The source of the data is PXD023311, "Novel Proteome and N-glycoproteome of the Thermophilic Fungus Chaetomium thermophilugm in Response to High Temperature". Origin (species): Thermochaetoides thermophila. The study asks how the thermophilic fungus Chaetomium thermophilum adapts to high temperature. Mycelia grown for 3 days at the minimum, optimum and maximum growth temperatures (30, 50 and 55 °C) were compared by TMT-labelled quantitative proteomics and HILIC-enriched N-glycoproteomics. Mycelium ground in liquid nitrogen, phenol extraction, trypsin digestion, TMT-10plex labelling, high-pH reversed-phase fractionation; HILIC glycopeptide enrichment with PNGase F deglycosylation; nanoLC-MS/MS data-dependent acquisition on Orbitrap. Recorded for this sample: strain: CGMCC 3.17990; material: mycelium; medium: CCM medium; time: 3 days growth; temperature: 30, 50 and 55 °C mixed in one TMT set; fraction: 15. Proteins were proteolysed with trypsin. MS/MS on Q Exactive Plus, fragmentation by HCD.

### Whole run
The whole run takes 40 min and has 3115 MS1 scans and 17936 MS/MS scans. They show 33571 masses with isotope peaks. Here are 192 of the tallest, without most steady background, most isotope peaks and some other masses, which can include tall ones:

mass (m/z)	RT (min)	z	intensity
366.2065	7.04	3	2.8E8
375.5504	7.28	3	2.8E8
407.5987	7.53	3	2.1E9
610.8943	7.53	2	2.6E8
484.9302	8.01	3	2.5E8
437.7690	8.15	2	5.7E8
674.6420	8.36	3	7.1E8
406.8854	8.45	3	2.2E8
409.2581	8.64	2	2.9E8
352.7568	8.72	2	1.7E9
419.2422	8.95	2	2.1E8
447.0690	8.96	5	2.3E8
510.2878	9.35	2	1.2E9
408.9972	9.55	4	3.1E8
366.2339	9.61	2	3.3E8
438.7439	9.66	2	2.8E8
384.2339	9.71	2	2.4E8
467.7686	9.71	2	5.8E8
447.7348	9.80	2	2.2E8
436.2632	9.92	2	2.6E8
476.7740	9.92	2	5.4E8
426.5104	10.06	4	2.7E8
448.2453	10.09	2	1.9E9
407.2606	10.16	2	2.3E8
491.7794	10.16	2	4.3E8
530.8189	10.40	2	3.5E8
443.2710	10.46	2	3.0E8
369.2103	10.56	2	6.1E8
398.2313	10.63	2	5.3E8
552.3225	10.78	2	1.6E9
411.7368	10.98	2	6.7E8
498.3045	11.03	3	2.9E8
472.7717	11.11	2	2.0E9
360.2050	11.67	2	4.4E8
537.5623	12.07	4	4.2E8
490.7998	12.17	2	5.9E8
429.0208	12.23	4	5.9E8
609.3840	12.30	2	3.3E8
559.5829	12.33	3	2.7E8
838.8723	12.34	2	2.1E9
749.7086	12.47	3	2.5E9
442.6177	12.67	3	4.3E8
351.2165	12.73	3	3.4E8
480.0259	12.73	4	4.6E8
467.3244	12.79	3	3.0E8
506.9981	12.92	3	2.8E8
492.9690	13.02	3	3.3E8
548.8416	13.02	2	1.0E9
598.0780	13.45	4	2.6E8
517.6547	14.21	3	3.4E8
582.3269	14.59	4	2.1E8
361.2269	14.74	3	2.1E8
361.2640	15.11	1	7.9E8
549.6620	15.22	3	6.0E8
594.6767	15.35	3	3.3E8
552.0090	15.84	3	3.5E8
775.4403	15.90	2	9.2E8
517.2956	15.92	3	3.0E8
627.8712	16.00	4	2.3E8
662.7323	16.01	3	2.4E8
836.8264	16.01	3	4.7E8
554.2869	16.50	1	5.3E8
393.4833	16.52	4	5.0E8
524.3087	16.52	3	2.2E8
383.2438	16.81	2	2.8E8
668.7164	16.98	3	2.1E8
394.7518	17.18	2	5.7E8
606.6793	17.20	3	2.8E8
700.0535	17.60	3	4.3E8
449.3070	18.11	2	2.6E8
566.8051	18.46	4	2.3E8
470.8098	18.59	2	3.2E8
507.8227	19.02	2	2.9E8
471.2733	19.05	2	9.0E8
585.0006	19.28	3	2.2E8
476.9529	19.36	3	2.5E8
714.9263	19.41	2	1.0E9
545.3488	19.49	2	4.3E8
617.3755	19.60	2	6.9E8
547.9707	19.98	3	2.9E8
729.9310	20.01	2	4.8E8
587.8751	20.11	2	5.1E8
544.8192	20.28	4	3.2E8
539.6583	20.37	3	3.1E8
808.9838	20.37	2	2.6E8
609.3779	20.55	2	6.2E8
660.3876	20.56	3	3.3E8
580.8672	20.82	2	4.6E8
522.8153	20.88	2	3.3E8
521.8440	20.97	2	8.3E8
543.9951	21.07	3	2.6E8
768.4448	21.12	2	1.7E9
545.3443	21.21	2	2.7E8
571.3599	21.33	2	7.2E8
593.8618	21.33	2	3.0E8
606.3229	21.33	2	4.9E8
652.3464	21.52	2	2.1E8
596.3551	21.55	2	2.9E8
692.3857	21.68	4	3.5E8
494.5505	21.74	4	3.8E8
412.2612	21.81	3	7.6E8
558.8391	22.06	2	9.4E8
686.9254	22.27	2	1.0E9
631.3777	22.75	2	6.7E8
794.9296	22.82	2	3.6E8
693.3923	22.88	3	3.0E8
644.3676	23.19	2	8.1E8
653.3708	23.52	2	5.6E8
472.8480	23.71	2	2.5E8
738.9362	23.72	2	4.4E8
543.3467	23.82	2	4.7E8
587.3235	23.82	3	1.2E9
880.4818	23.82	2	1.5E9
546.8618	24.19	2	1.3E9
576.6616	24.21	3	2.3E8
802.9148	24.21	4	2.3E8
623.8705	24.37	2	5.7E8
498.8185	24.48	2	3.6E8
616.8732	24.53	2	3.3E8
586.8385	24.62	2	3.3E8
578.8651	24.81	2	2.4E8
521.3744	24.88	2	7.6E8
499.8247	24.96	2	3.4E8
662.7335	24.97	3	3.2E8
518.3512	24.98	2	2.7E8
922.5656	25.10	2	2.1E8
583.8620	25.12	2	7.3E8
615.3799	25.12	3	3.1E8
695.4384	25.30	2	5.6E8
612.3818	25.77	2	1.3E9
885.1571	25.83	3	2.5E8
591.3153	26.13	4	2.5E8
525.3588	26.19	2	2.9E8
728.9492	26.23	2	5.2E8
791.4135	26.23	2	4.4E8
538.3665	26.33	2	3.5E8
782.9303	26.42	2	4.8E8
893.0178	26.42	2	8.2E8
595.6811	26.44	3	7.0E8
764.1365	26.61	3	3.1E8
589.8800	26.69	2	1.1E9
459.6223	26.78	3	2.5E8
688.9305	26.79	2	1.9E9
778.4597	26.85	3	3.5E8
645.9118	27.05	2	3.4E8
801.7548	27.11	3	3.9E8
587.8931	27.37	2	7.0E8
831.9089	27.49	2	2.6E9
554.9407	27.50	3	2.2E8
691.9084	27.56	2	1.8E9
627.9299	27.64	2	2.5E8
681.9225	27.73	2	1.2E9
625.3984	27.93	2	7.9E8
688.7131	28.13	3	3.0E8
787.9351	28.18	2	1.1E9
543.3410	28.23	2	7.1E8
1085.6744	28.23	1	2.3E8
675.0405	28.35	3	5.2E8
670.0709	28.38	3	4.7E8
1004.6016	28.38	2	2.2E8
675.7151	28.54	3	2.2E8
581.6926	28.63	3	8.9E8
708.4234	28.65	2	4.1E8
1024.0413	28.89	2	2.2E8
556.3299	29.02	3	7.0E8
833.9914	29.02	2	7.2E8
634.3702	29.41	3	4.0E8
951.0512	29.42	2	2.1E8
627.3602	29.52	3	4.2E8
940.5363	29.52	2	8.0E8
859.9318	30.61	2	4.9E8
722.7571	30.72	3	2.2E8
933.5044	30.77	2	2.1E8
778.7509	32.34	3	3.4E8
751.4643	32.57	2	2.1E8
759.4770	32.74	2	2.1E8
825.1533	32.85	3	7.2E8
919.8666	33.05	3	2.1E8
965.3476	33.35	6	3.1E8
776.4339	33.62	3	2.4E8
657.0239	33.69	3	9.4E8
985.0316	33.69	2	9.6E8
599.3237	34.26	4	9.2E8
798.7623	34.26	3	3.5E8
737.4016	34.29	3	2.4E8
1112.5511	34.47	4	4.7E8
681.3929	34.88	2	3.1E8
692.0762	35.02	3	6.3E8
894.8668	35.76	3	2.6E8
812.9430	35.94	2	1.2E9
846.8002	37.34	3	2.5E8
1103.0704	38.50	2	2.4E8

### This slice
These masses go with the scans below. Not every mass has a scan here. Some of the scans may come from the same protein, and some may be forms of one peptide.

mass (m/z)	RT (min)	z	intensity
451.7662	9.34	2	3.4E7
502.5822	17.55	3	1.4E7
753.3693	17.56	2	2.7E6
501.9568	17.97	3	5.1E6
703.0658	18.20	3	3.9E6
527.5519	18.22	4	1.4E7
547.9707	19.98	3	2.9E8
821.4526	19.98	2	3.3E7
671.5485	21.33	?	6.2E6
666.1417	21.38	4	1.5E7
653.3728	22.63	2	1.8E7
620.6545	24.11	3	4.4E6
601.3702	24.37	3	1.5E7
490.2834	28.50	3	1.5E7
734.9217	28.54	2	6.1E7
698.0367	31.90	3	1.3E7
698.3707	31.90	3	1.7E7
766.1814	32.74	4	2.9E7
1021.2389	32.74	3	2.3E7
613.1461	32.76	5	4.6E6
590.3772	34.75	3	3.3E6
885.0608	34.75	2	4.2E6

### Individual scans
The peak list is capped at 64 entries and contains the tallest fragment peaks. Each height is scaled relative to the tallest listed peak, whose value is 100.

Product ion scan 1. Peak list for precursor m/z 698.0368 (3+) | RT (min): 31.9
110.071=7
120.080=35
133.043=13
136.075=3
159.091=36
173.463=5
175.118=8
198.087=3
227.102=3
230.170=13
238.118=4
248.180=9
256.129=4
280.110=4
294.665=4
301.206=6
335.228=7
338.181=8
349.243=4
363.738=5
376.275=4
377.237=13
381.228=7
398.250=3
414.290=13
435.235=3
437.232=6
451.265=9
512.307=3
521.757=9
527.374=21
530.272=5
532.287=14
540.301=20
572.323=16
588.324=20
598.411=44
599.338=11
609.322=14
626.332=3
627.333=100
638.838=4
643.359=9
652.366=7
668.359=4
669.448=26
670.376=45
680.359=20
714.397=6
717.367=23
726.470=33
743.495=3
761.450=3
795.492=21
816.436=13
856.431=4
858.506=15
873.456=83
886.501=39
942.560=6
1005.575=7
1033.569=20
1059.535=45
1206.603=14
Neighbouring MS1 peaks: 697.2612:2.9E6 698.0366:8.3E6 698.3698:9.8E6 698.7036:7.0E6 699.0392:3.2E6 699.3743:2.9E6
Peak assignments: y1 = 175.118; y2 = 338.181; y3 = 451.265; y4 = 588.324; y4++ = 294.665; y5 = 717.367; y6 = 816.436; y7 = 873.456; y7++ = 437.232; y8 = 1059.535; y8++ = 530.272; y9 = 1206.603; b1 = 301.206; b2 = 414.290; b3 = 527.374; b4 = 598.411; b5 = 669.448; b6 = 726.470; b7 = 886.501; b8 = 1033.569; y7-NH3 = 856.431; y8-NH3++ = 521.757; a7 = 858.506; a8 = 1005.575; immonium H = 110.071; immonium F = 120.080; immonium C(cam) = 133.043; immonium Y = 136.075; immonium W = 159.091; tag ion = 230.170
Peptide: (+229.16)-AILAAGC(+57.02)FWGVEHLYR
Match probability: 99%
Source protein: peptide-methionine (S)-S-oxide reductase (CTHT_0074160, G0SI17, Chaetomium thermophilum)

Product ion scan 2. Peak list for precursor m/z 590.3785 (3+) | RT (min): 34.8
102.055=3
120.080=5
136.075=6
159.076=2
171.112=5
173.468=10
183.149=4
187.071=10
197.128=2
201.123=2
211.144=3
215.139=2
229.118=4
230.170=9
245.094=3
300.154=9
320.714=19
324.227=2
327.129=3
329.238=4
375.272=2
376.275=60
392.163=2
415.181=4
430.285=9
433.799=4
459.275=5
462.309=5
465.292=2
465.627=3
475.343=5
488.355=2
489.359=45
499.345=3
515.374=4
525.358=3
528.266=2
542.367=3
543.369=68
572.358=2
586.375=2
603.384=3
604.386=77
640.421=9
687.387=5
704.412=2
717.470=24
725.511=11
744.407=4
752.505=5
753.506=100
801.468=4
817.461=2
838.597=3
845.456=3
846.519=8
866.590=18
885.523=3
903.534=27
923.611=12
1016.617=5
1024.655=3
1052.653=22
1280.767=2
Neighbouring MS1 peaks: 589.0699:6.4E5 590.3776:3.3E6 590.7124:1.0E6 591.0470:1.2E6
Peak assignments: y1 = 376.275; y2 = 489.359; y3 = 604.386; y4 = 717.470; y5 = 846.519; y6 = 903.534; y7 = 1016.617; b1 = 329.238; b2 = 430.285; b3 = 543.369; b4 = 640.421; b5 = 753.506; b6 = 866.590; b7 = 923.611; b8 = 1052.653; b10 = 1280.767; y3-H2O = 586.375; y6-H2O = 885.523; b3-H2O = 525.358; a3 = 515.374; a5 = 725.511; a6 = 838.597; a8 = 1024.655; int GE-CO = 159.076; int IG = 171.112; int LP-CO = 183.149; int GE = 187.071; int TL-H2O = 197.128; int ID-CO = 201.123; int LP = 211.144; int TL = 215.139; int ID = 229.118; int IGE = 300.154; int LPI = 324.227; int GEID = 415.181; immonium E = 102.055; tag ion = 230.170
Peptide: (+229.16)-VTLPIIGEIDIK(+229.16)
Match probability: 99%
Source protein: Delta(14)-sterol reductase (CTHT_0022090, G0S405, Chaetomium thermophilum)

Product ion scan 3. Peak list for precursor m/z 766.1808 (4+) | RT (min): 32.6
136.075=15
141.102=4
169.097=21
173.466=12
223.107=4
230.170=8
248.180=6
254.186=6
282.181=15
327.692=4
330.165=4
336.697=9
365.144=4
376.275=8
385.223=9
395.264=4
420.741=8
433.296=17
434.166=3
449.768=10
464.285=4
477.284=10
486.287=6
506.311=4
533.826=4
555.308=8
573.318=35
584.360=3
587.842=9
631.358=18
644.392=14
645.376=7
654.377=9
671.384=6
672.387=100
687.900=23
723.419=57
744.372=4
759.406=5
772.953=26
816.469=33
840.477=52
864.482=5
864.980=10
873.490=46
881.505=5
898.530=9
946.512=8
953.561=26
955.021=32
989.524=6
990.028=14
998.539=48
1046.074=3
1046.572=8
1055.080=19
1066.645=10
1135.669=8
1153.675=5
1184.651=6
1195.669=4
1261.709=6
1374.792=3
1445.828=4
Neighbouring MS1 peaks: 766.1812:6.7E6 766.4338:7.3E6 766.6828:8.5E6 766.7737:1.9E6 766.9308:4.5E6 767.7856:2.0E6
Peak assignments: y1 = 376.275; y2 = 433.296; y4 = 645.376; y6 = 898.530; y6++ = 449.768; y7++ = 506.311; y8++ = 587.842; y9 = 1261.709; y9++ = 631.358; y10 = 1374.792; y10++ = 687.900; y11 = 1445.828; y11++ = 723.419; y12++ = 772.953; y13++ = 816.469; y14++ = 873.490; y15++ = 955.021; y16++ = 998.539; y17++ = 1055.080; y20++ = 1195.669; b3 = 486.287; b4 = 573.318; b5 = 672.387; b7 = 840.477; b8 = 953.561; b9 = 1066.645; b10 = 1153.675; y6-NH3 = 881.505; y14-H2O++ = 864.482; y14-NH3++ = 864.980; y15-NH3++ = 946.512; y16-H2O++ = 989.524; y16-NH3++ = 990.028; y17-H2O++ = 1046.074; y17-NH3++ = 1046.572; b4-H2O = 555.308; b5-H2O = 654.377; b10-H2O = 1135.669; a5 = 644.392; int PA-CO = 141.102; int PA = 169.097; int PAI = 282.181; int SYN = 365.144; int PAIL = 395.264; immonium Y = 136.075; tag ion = 230.170
Peptide: (+229.16)-AANSVPAILSYNSVALSYLPRPDGK(+229.16)
Match probability: 99%
Source protein: Carboxylic ester hydrolase (CTHT_0020750, G0S3E7, Chaetomium thermophilum)

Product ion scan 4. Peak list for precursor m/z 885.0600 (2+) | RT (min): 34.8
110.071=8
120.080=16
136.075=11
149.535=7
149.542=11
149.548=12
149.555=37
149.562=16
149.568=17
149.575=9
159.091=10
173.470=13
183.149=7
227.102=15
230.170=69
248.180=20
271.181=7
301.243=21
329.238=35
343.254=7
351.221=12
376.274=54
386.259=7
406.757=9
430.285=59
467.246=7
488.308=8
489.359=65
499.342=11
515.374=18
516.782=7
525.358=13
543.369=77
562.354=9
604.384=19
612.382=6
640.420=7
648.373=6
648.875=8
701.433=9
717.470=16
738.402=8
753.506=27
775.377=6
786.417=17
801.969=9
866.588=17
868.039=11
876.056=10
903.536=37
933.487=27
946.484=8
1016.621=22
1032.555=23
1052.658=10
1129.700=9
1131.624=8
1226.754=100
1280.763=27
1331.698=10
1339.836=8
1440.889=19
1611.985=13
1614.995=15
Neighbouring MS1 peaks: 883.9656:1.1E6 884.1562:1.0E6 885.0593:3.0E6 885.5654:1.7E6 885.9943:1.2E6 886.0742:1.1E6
Same neutral mass as scan 2, in a different charge state and at about the same time. The peaks in common include that scan's b8, b10, y1, y2, y3, y4, y6 and y7.
Peak assignments: y1 = 376.274; y2 = 489.359; y3 = 604.384; y4 = 717.470; y6 = 903.536; y7 = 1016.621; y8 = 1129.700; y9 = 1226.754; y10 = 1339.836; y11 = 1440.889; b1 = 329.238; b2 = 430.285; b3 = 543.369; b4 = 640.420; b5 = 753.506; b6 = 866.588; b8 = 1052.658; b10 = 1280.763; b3-H2O = 525.358; a1 = 301.243; a3 = 515.374; precursor-H2O++ = 876.056; tag ion = 230.170
Peptide: (+229.16)-VTLPIIGEIDIK(+229.16)
Match probability: 99%
Source protein: Delta(14)-sterol reductase (CTHT_0022090, G0S405, Chaetomium thermophilum)

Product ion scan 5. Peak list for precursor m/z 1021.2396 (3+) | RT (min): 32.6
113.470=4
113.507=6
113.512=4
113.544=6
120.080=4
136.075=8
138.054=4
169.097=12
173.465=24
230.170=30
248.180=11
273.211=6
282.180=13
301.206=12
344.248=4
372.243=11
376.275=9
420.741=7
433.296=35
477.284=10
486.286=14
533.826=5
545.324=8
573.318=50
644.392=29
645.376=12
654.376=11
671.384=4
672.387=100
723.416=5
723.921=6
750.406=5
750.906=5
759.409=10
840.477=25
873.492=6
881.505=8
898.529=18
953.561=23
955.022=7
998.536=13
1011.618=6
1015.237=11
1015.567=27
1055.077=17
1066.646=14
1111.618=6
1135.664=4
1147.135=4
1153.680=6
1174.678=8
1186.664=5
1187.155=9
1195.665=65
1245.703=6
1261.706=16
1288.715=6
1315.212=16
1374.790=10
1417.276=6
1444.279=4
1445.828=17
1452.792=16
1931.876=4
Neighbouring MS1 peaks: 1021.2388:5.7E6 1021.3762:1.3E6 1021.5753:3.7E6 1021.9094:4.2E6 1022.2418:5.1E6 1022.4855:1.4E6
The same neutral mass as scan 3, at another charge and at about the same time. Recurring here: scan 3's y10, y11, y11++, y14++, y15++, y16++, y17++ and y20++.
Peak assignments: y1 = 376.275; y2 = 433.296; y4 = 645.376; y6 = 898.529; y7 = 1011.618; y8 = 1174.678; y9 = 1261.706; y10 = 1374.790; y11 = 1445.828; y11++ = 723.416; y14++ = 873.492; y15++ = 955.022; y16++ = 998.536; y17++ = 1055.077; y18++ = 1111.618; y19++ = 1147.135; y20++ = 1195.665; y22++ = 1288.715; b1 = 301.206; b2 = 372.243; b3 = 486.286; b4 = 573.318; b5 = 672.387; b7 = 840.477; b8 = 953.561; b9 = 1066.646; b10 = 1153.680; b23++ = 1315.212; y6-NH3 = 881.505; y20-H2O++ = 1186.664; y20-NH3++ = 1187.155; b5-H2O = 654.376; b10-H2O = 1135.664; a1 = 273.211; a2 = 344.248; a4 = 545.324; a5 = 644.392; precursor-H2O+++ = 1015.237; precursor-NH3+++ = 1015.567; int PA = 169.097; int PAI = 282.180; immonium Y = 136.075; tag ion = 230.170; y11++ isotope = 723.921
Peptide: (+229.16)-AANSVPAILSYNSVALSYLPRPDGK(+229.16)
Match probability: 99%
Source protein: Carboxylic ester hydrolase (CTHT_0020750, G0S3E7, Chaetomium thermophilum)

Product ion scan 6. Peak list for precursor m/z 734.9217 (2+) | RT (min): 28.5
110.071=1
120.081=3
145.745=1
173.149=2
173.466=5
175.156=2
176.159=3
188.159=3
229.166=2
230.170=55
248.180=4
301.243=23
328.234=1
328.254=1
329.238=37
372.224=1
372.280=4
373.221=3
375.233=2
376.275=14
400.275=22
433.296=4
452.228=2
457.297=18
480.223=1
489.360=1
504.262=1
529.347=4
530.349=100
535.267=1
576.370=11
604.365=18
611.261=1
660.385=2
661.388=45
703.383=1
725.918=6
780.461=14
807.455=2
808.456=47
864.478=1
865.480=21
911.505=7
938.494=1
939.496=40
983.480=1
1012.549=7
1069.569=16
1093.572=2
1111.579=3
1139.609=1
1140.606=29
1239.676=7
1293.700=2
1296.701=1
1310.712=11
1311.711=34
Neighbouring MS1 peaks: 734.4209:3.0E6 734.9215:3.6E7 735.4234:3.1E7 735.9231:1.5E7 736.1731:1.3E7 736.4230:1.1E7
Peak assignments: y1 = 376.275; y2 = 433.296; y3 = 530.349; y6 = 865.480; y7 = 1012.549; y8 = 1069.569; y9 = 1140.606; b1 = 329.238; b2 = 400.275; b3 = 457.297; b4 = 604.365; b5 = 661.388; b6 = 808.456; b7 = 939.496; b9 = 1093.572; a1 = 301.243; a2 = 372.280; a4 = 576.370; a6 = 780.461; a7 = 911.505; precursor-H2O++ = 725.918; immonium F = 120.081; tag ion = 230.170
Peptide: (+229.16)-VAGFGFMPGK(+229.16)
Match probability: 99%
Source protein: Carboxylic ester hydrolase (CTHT_0020750, G0S3E7, Chaetomium thermophilum)

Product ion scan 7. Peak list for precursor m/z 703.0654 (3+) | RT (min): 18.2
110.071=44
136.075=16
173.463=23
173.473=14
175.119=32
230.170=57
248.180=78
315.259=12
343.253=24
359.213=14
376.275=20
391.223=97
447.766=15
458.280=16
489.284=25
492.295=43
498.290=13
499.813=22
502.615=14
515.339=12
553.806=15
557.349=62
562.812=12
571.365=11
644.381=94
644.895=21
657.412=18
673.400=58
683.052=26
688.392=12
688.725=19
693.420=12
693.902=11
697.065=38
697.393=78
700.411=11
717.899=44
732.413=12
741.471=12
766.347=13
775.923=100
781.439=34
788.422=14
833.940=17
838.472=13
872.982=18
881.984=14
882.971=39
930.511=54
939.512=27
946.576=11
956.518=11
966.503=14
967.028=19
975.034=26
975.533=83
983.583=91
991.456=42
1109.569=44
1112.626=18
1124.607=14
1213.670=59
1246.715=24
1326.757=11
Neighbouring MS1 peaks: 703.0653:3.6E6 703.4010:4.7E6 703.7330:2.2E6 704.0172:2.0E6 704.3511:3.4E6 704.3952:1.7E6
Peak assignments: y1 = 175.119; y7 = 673.400; y8 = 788.422; y11 = 1109.569; y15++ = 775.923; y17++ = 882.971; b1 = 343.253; b3 = 557.349; b5 = 741.471; b7++ = 499.813; b11++ = 717.899; b14++ = 838.472; b15++ = 881.984; b15-H2O++ = 872.982; a1 = 315.259; precursor-H2O+++ = 697.065; precursor-NH3+++ = 697.393; immonium H = 110.071; tag ion = 230.170
Peptide: (+229.16)-IVDIATRPSHDAVASIGR
Match probability: 99%
Source protein: ER membrane protein complex subunit 1 (CTHT_0014680, G0S1S9, Chaetomium thermophilum)
Apparently also in the isolation window: (+229.16)-GIVASPDSYPQYANNER (3+, m/z 704.02): b5 = 657.412; y6 = 766.347; b8 = 956.518; y8 = 991.456

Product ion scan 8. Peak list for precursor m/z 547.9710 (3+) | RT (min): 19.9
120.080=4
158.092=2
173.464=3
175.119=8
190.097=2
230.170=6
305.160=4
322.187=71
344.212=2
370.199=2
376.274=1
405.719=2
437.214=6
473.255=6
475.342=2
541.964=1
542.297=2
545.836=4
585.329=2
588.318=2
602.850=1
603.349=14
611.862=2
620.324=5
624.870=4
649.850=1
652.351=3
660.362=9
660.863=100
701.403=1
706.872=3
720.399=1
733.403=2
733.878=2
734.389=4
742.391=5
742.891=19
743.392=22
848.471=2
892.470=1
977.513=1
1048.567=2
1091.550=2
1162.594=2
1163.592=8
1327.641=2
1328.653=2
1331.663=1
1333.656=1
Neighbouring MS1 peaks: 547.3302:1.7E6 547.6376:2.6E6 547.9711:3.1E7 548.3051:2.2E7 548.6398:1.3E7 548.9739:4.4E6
Peak assignments: y1 = 175.119; y2 = 322.187; y3 = 437.214; y7++ = 585.329; y8++ = 649.850; b1 = 344.212; b2 = 473.255; b3 = 620.324; b4 = 733.403; b5++ = 545.836; b6++ = 603.349; b7++ = 660.863; y1-NH3 = 158.092; y2-NH3 = 305.160; y5-NH3 = 892.470; b7-NH3++ = 652.351; precursor-H2O+++ = 541.964; precursor-NH3+++ = 542.297; int K(+229.16)DD = 588.318; int IK(+229.16)DD = 701.403; immonium F = 120.080; tag ion = 230.170
Peptide: (+229.16)-NEFIK(+229.16)DDFR
Match probability: 99%
Source protein: Carboxylic ester hydrolase (CTHT_0020750, G0S3E7, Chaetomium thermophilum)

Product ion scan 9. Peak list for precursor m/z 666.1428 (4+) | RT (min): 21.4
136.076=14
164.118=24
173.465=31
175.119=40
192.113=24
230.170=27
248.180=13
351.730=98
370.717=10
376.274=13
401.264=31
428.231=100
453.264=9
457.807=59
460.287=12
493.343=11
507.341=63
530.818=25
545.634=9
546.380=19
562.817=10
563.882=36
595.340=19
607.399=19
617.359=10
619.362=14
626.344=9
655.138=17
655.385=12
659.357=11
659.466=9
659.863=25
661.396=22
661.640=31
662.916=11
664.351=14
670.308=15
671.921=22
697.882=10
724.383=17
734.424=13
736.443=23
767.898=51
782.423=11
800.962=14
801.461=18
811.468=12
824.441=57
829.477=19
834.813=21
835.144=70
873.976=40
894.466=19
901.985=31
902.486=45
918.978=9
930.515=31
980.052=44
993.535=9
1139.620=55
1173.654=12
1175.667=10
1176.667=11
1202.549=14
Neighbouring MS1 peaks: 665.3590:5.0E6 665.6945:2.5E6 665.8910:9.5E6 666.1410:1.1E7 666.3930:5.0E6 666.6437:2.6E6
Peak assignments: y1 = 175.119; y4 = 460.287; y8++ = 530.818; y9++ = 595.340; y10++ = 659.863; y11++ = 724.383; y12++ = 767.898; y13++ = 824.441; y14++ = 873.976; y15++ = 930.515; y16++ = 980.052; b2++ = 351.730; b3++ = 401.264; b4++ = 457.807; b5++ = 507.341; b6++ = 563.882; b7++ = 607.399; b8++ = 671.921; b9++ = 736.443; b10++ = 800.962; b11++ = 829.477; b14+++ = 734.424; b8-H2O++ = 662.916; precursor-NH3++++ = 661.640; tag ion = 230.170; b10++ isotope = 801.461
Peptide: (+229.16)-K(+229.16)DVLVLSEEEGGK(+229.16)ETALR at M+1
Match probability: 99%
Source protein: ER membrane protein complex subunit 1 (CTHT_0014680, G0S1S9, Chaetomium thermophilum)

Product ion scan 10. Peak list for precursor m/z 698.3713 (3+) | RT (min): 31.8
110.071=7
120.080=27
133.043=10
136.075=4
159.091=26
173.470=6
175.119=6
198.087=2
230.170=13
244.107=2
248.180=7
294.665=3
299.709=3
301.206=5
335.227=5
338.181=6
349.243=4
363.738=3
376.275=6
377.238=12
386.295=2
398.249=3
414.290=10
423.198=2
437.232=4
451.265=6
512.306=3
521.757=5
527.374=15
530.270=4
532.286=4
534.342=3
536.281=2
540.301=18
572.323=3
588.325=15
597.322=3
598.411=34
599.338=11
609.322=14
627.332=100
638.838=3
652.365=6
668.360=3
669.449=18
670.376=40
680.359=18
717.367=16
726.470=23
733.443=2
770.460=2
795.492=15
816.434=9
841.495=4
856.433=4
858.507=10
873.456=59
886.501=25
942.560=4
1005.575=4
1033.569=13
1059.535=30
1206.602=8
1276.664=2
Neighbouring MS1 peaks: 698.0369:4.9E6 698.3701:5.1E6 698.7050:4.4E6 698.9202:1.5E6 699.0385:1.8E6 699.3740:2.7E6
Peak assignments: y1 = 175.119; y2 = 338.181; y3 = 451.265; y4 = 588.325; y4++ = 294.665; y5 = 717.367; y6 = 816.434; y7 = 873.456; y7++ = 437.232; y8 = 1059.535; y8++ = 530.270; y9 = 1206.602; b1 = 301.206; b2 = 414.290; b3 = 527.374; b4 = 598.411; b5 = 669.449; b6 = 726.470; b7 = 886.501; b8 = 1033.569; b10 = 1276.664; y7-NH3 = 856.433; y8-NH3++ = 521.757; a2 = 386.295; a7 = 858.507; a8 = 1005.575; int WG = 244.107; int GVEH = 423.198; immonium H = 110.071; immonium F = 120.080; immonium C(cam) = 133.043; immonium Y = 136.075; immonium W = 159.091; tag ion = 230.170
Peptide: (+229.16)-AILAAGC(+57.02)FWGVEHLYR at M+1
Match probability: 99%
Source protein: peptide-methionine (S)-S-oxide reductase (CTHT_0074160, G0SI17, Chaetomium thermophilum)

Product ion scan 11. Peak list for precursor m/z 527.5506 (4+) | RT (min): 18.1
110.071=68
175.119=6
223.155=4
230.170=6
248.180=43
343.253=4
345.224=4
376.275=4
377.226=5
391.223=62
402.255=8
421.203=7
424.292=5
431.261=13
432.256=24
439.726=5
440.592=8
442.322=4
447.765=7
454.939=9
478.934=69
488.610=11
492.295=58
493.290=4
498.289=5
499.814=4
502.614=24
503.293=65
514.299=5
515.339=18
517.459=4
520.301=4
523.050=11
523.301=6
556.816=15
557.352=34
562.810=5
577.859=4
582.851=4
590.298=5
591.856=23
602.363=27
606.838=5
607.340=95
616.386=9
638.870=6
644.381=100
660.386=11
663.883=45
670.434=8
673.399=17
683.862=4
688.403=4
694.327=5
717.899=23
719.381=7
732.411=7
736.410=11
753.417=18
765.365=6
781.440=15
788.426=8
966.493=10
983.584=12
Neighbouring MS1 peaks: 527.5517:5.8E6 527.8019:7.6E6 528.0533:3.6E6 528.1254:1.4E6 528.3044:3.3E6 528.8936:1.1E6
Same neutral mass as scan 7, in a different charge state and at about the same time. The peaks in common include that scan's b1, b3, b7++, b11++, y1, y7 and y8.
Peak assignments: y1 = 175.119; y3 = 345.224; y4 = 432.256; y5 = 503.293; y6 = 602.363; y7 = 673.399; y8 = 788.426; y13++ = 683.862; y14++ = 719.381; b1 = 343.253; b2 = 442.322; b3 = 557.352; b4 = 670.434; b7++ = 499.814; b9++ = 591.856; b10++ = 660.386; b10+++ = 440.592; b11++ = 717.899; b11+++ = 478.934; b12++ = 753.417; b12+++ = 502.614; b9-H2O++ = 582.851; precursor-H2O++++ = 523.050; immonium H = 110.071; tag ion = 230.170; precursor-H2O++++ isotope = 523.301
Peptide: (+229.16)-IVDIATRPSHDAVASIGR
Match probability: 99%
Source protein: ER membrane protein complex subunit 1 (CTHT_0014680, G0S1S9, Chaetomium thermophilum)

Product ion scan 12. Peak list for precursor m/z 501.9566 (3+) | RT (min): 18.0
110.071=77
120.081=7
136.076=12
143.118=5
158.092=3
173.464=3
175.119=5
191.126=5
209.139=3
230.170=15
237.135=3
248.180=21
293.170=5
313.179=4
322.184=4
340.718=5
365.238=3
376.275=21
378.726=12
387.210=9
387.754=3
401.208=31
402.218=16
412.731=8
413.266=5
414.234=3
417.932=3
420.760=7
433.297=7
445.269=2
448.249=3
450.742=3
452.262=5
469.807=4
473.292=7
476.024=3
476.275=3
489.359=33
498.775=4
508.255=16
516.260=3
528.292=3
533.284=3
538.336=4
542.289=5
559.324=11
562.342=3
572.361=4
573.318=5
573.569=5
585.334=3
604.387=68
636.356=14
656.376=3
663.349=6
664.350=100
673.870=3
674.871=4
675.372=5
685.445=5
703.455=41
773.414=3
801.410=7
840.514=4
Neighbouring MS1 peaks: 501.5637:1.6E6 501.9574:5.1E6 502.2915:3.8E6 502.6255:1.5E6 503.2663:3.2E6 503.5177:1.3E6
Peak assignments: y1 = 376.275; y2 = 489.359; y3 = 604.387; y4 = 703.455; y5 = 840.514; y5++ = 420.760; b2 = 402.218; b4 = 664.350; b5 = 801.410; b5++ = 401.208; b6++ = 450.742; b7++ = 508.255; y4-H2O = 685.445; a3 = 473.292; a4 = 636.356; a5 = 773.414; int HV-CO = 209.139; int HV = 237.135; immonium H = 110.071; immonium Y = 136.076; tag ion = 230.170
Peptide: (+229.16)-GDVYHVDLK(+229.16)
Match probability: 99%
Source protein: ER membrane protein complex subunit 1 (CTHT_0014680, G0S1S9, Chaetomium thermophilum)

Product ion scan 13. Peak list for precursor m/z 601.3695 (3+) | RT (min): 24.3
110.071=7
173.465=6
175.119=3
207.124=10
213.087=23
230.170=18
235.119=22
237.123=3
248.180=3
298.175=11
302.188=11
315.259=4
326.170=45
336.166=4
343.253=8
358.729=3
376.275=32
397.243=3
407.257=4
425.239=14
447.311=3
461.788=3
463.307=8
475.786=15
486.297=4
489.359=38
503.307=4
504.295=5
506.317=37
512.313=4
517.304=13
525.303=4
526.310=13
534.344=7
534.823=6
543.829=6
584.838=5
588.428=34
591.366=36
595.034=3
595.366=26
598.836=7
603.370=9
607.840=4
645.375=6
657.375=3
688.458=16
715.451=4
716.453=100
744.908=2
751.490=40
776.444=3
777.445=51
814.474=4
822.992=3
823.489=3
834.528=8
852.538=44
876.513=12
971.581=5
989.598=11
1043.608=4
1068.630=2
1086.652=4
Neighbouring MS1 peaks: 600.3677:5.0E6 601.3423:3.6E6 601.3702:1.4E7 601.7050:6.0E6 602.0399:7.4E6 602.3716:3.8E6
Peak assignments: y1 = 376.275; y2 = 489.359; y3 = 588.428; y4 = 751.490; y5 = 852.538; y6 = 989.598; y7 = 1086.652; y7++ = 543.829; b1 = 343.253; b2 = 506.317; b3 = 603.370; b4 = 716.453; b6++ = 475.786; b7++ = 526.310; b8++ = 607.840; b9++ = 657.375; y5-H2O = 834.528; y6-H2O = 971.581; y6-H2O++ = 486.297; y7-H2O = 1068.630; y7-H2O++ = 534.823; y8-H2O++ = 591.366; b7-H2O++ = 517.304; b8-H2O++ = 598.836; a1 = 315.259; a4 = 688.458; precursor-H2O+++ = 595.366; int PH-CO = 207.124; int PH = 235.119; int PHT = 336.166; immonium H = 110.071; tag ion = 230.170
Peptide: (+229.16)-IYPLPHTYVIK(+229.16)
Match probability: 99%
Source protein: Succinate dehydrogenase [ubiquinone] iron-sulfur subunit, mitochondrial (CTHT_0054850, G0SBU7, Chaetomium thermophilum)

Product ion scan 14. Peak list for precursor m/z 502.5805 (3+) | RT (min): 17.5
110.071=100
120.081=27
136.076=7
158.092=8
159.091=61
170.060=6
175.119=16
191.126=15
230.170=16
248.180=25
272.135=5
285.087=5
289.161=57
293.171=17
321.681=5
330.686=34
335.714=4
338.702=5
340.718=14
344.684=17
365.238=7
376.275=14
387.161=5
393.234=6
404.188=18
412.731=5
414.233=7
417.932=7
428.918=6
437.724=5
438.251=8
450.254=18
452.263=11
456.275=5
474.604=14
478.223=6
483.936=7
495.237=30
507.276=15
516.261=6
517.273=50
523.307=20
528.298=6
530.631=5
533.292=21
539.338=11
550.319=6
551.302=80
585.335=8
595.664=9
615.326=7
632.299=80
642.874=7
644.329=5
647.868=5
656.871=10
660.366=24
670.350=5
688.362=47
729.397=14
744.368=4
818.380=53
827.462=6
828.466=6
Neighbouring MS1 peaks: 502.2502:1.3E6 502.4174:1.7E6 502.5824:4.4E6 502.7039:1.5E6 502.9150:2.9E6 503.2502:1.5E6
Peak assignments: y1 = 175.119; y3 = 289.161; y4 = 404.188; y5 = 517.273; y6 = 632.299; y7 = 818.380; y8++ = 478.223; b1 = 393.234; b2 = 450.254; b3 = 551.302; b4 = 688.362; b4++ = 344.684; b5++ = 437.724; b6++ = 495.237; y1-NH3 = 158.092; y3-NH3 = 272.135; y4-NH3 = 387.161; b3-H2O = 533.292; b4-H2O = 670.350; a1 = 365.238; a3 = 523.307; a4 = 660.366; immonium H = 110.071; immonium Y = 136.076; immonium W = 159.091; tag ion = 230.170
Peptide: (+229.16)-YGTHWDLDGGR
Match probability: 99%
Source protein: Ribosomal protein bL31m N-terminal domain-containing protein (CTHT_0068300, G0SH12, Chaetomium thermophilum)

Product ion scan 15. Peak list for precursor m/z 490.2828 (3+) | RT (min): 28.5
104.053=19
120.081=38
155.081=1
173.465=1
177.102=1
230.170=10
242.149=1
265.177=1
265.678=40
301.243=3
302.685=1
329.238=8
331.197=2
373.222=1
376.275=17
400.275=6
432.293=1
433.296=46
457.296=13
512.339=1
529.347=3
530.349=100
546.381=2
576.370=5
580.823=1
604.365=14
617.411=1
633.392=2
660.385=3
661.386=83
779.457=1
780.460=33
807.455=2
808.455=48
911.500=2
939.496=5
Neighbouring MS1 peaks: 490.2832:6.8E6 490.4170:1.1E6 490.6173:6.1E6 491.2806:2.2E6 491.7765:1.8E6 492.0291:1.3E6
The same neutral mass as scan 6, at another charge and at about the same time. Shared peaks include scan 6's b3, b4, b5, b6, b7, y1, y2 and y3.
Peak assignments: y1 = 376.275; y2 = 433.296; y3 = 530.349; y3++ = 265.678; y4++ = 331.197; b1 = 329.238; b2 = 400.275; b3 = 457.296; b4 = 604.365; b5 = 661.386; b6 = 808.455; b7 = 939.496; y3-H2O = 512.339; a1 = 301.243; a4 = 576.370; a5 = 633.392; a6 = 780.460; a7 = 911.500; int PG = 155.081; immonium M = 104.053; immonium F = 120.081; tag ion = 230.170
Peptide: (+229.16)-VAGFGFMPGK(+229.16)
Match probability: 99%
Source protein: Carboxylic ester hydrolase (CTHT_0020750, G0S3E7, Chaetomium thermophilum)

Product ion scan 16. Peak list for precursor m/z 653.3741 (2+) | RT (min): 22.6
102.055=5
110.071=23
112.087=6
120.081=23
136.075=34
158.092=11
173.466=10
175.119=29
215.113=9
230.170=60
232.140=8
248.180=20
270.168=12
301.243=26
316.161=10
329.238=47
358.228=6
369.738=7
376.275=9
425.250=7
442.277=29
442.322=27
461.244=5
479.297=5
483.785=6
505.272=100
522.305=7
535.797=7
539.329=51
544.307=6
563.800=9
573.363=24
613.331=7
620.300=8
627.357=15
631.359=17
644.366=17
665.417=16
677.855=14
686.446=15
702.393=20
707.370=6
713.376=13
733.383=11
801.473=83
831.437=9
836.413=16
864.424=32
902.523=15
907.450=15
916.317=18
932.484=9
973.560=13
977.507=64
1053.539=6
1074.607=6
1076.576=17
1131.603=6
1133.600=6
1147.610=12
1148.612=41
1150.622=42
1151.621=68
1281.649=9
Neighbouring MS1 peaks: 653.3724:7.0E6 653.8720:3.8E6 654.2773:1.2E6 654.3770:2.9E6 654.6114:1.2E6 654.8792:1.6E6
Peak assignments: y1 = 175.119; y2 = 232.140; y5 = 505.272; y6 = 620.300; y7 = 733.383; y8 = 864.424; y9 = 977.507; b1 = 329.238; b2 = 442.322; b3 = 573.363; b4 = 686.446; b5 = 801.473; b6 = 902.523; b7 = 973.560; b8 = 1074.607; y1-NH3 = 158.092; y2-NH3 = 215.113; y3-NH3 = 316.161; a1 = 301.243; precursor-H2O++ = 644.366; immonium R-NH3 = 112.087; tag ion = 230.170
Peptide: (+229.16)-VIMLDTATGR
Match probability: 99%
Source protein: ER membrane protein complex subunit 1 (CTHT_0014680, G0S1S9, Chaetomium thermophilum)

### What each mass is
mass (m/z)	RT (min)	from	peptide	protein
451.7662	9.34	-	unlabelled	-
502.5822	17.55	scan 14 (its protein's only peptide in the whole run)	(+229.16)-YGTHWDLDGGR	Ribosomal protein bL31m N-terminal domain-containing protein (G0SH12) (rests on one peptide)
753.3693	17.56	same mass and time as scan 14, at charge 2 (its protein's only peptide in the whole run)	(+229.16)-YGTHWDLDGGR	Ribosomal protein bL31m N-terminal domain-containing protein (G0SH12) (rests on one peptide)
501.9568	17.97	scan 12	(+229.16)-GDVYHVDLK(+229.16)	ER membrane protein complex subunit 1 (G0S1S9)
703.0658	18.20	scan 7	(+229.16)-IVDIATRPSHDAVASIGR	ER membrane protein complex subunit 1 (G0S1S9)
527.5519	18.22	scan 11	(+229.16)-IVDIATRPSHDAVASIGR	ER membrane protein complex subunit 1 (G0S1S9)
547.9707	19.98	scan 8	(+229.16)-NEFIK(+229.16)DDFR	Carboxylic ester hydrolase (G0S3E7)
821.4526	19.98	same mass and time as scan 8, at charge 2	(+229.16)-NEFIK(+229.16)DDFR	Carboxylic ester hydrolase (G0S3E7)
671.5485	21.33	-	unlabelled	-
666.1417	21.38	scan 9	(+229.16)-K(+229.16)DVLVLSEEEGGK(+229.16)ETALR at M+1	ER membrane protein complex subunit 1 (G0S1S9)
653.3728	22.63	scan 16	(+229.16)-VIMLDTATGR	ER membrane protein complex subunit 1 (G0S1S9)
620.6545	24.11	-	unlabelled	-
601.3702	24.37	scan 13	(+229.16)-IYPLPHTYVIK(+229.16)	Succinate dehydrogenase [ubiquinone] iron-sulfur subunit, mitochondrial (G0SBU7)
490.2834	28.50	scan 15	(+229.16)-VAGFGFMPGK(+229.16)	Carboxylic ester hydrolase (G0S3E7)
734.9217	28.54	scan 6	(+229.16)-VAGFGFMPGK(+229.16)	Carboxylic ester hydrolase (G0S3E7)
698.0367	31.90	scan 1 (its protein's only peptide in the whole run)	(+229.16)-AILAAGC(+57.02)FWGVEHLYR	peptide-methionine (S)-S-oxide reductase (G0SI17) (rests on one peptide)
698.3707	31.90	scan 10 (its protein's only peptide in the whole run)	(+229.16)-AILAAGC(+57.02)FWGVEHLYR at M+1	peptide-methionine (S)-S-oxide reductase (G0SI17) (rests on one peptide)
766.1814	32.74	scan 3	(+229.16)-AANSVPAILSYNSVALSYLPRPDGK(+229.16)	Carboxylic ester hydrolase (G0S3E7)
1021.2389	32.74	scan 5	(+229.16)-AANSVPAILSYNSVALSYLPRPDGK(+229.16)	Carboxylic ester hydrolase (G0S3E7)
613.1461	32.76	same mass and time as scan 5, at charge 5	(+229.16)-AANSVPAILSYNSVALSYLPRPDGK(+229.16)	Carboxylic ester hydrolase (G0S3E7)
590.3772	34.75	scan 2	(+229.16)-VTLPIIGEIDIK(+229.16)	Delta(14)-sterol reductase (G0S405)
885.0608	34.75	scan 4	(+229.16)-VTLPIIGEIDIK(+229.16)	Delta(14)-sterol reductase (G0S405)

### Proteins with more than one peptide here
- Scans 3, 5, 6, 8 and 15: 3 peptides of Carboxylic ester hydrolase (CTHT_0020750, G0S3E7, Chaetomium thermophilum). These scans cover residues 188-197, 319-343 and 552-560 of its 576 residues.
- Scans 7, 9, 11, 12 and 16: 4 peptides of ER membrane protein complex subunit 1 (CTHT_0014680, G0S1S9, Chaetomium thermophilum). These scans cover residues 716-733, 780-789, 878-886 and 1233-1250 of its 1567 residues.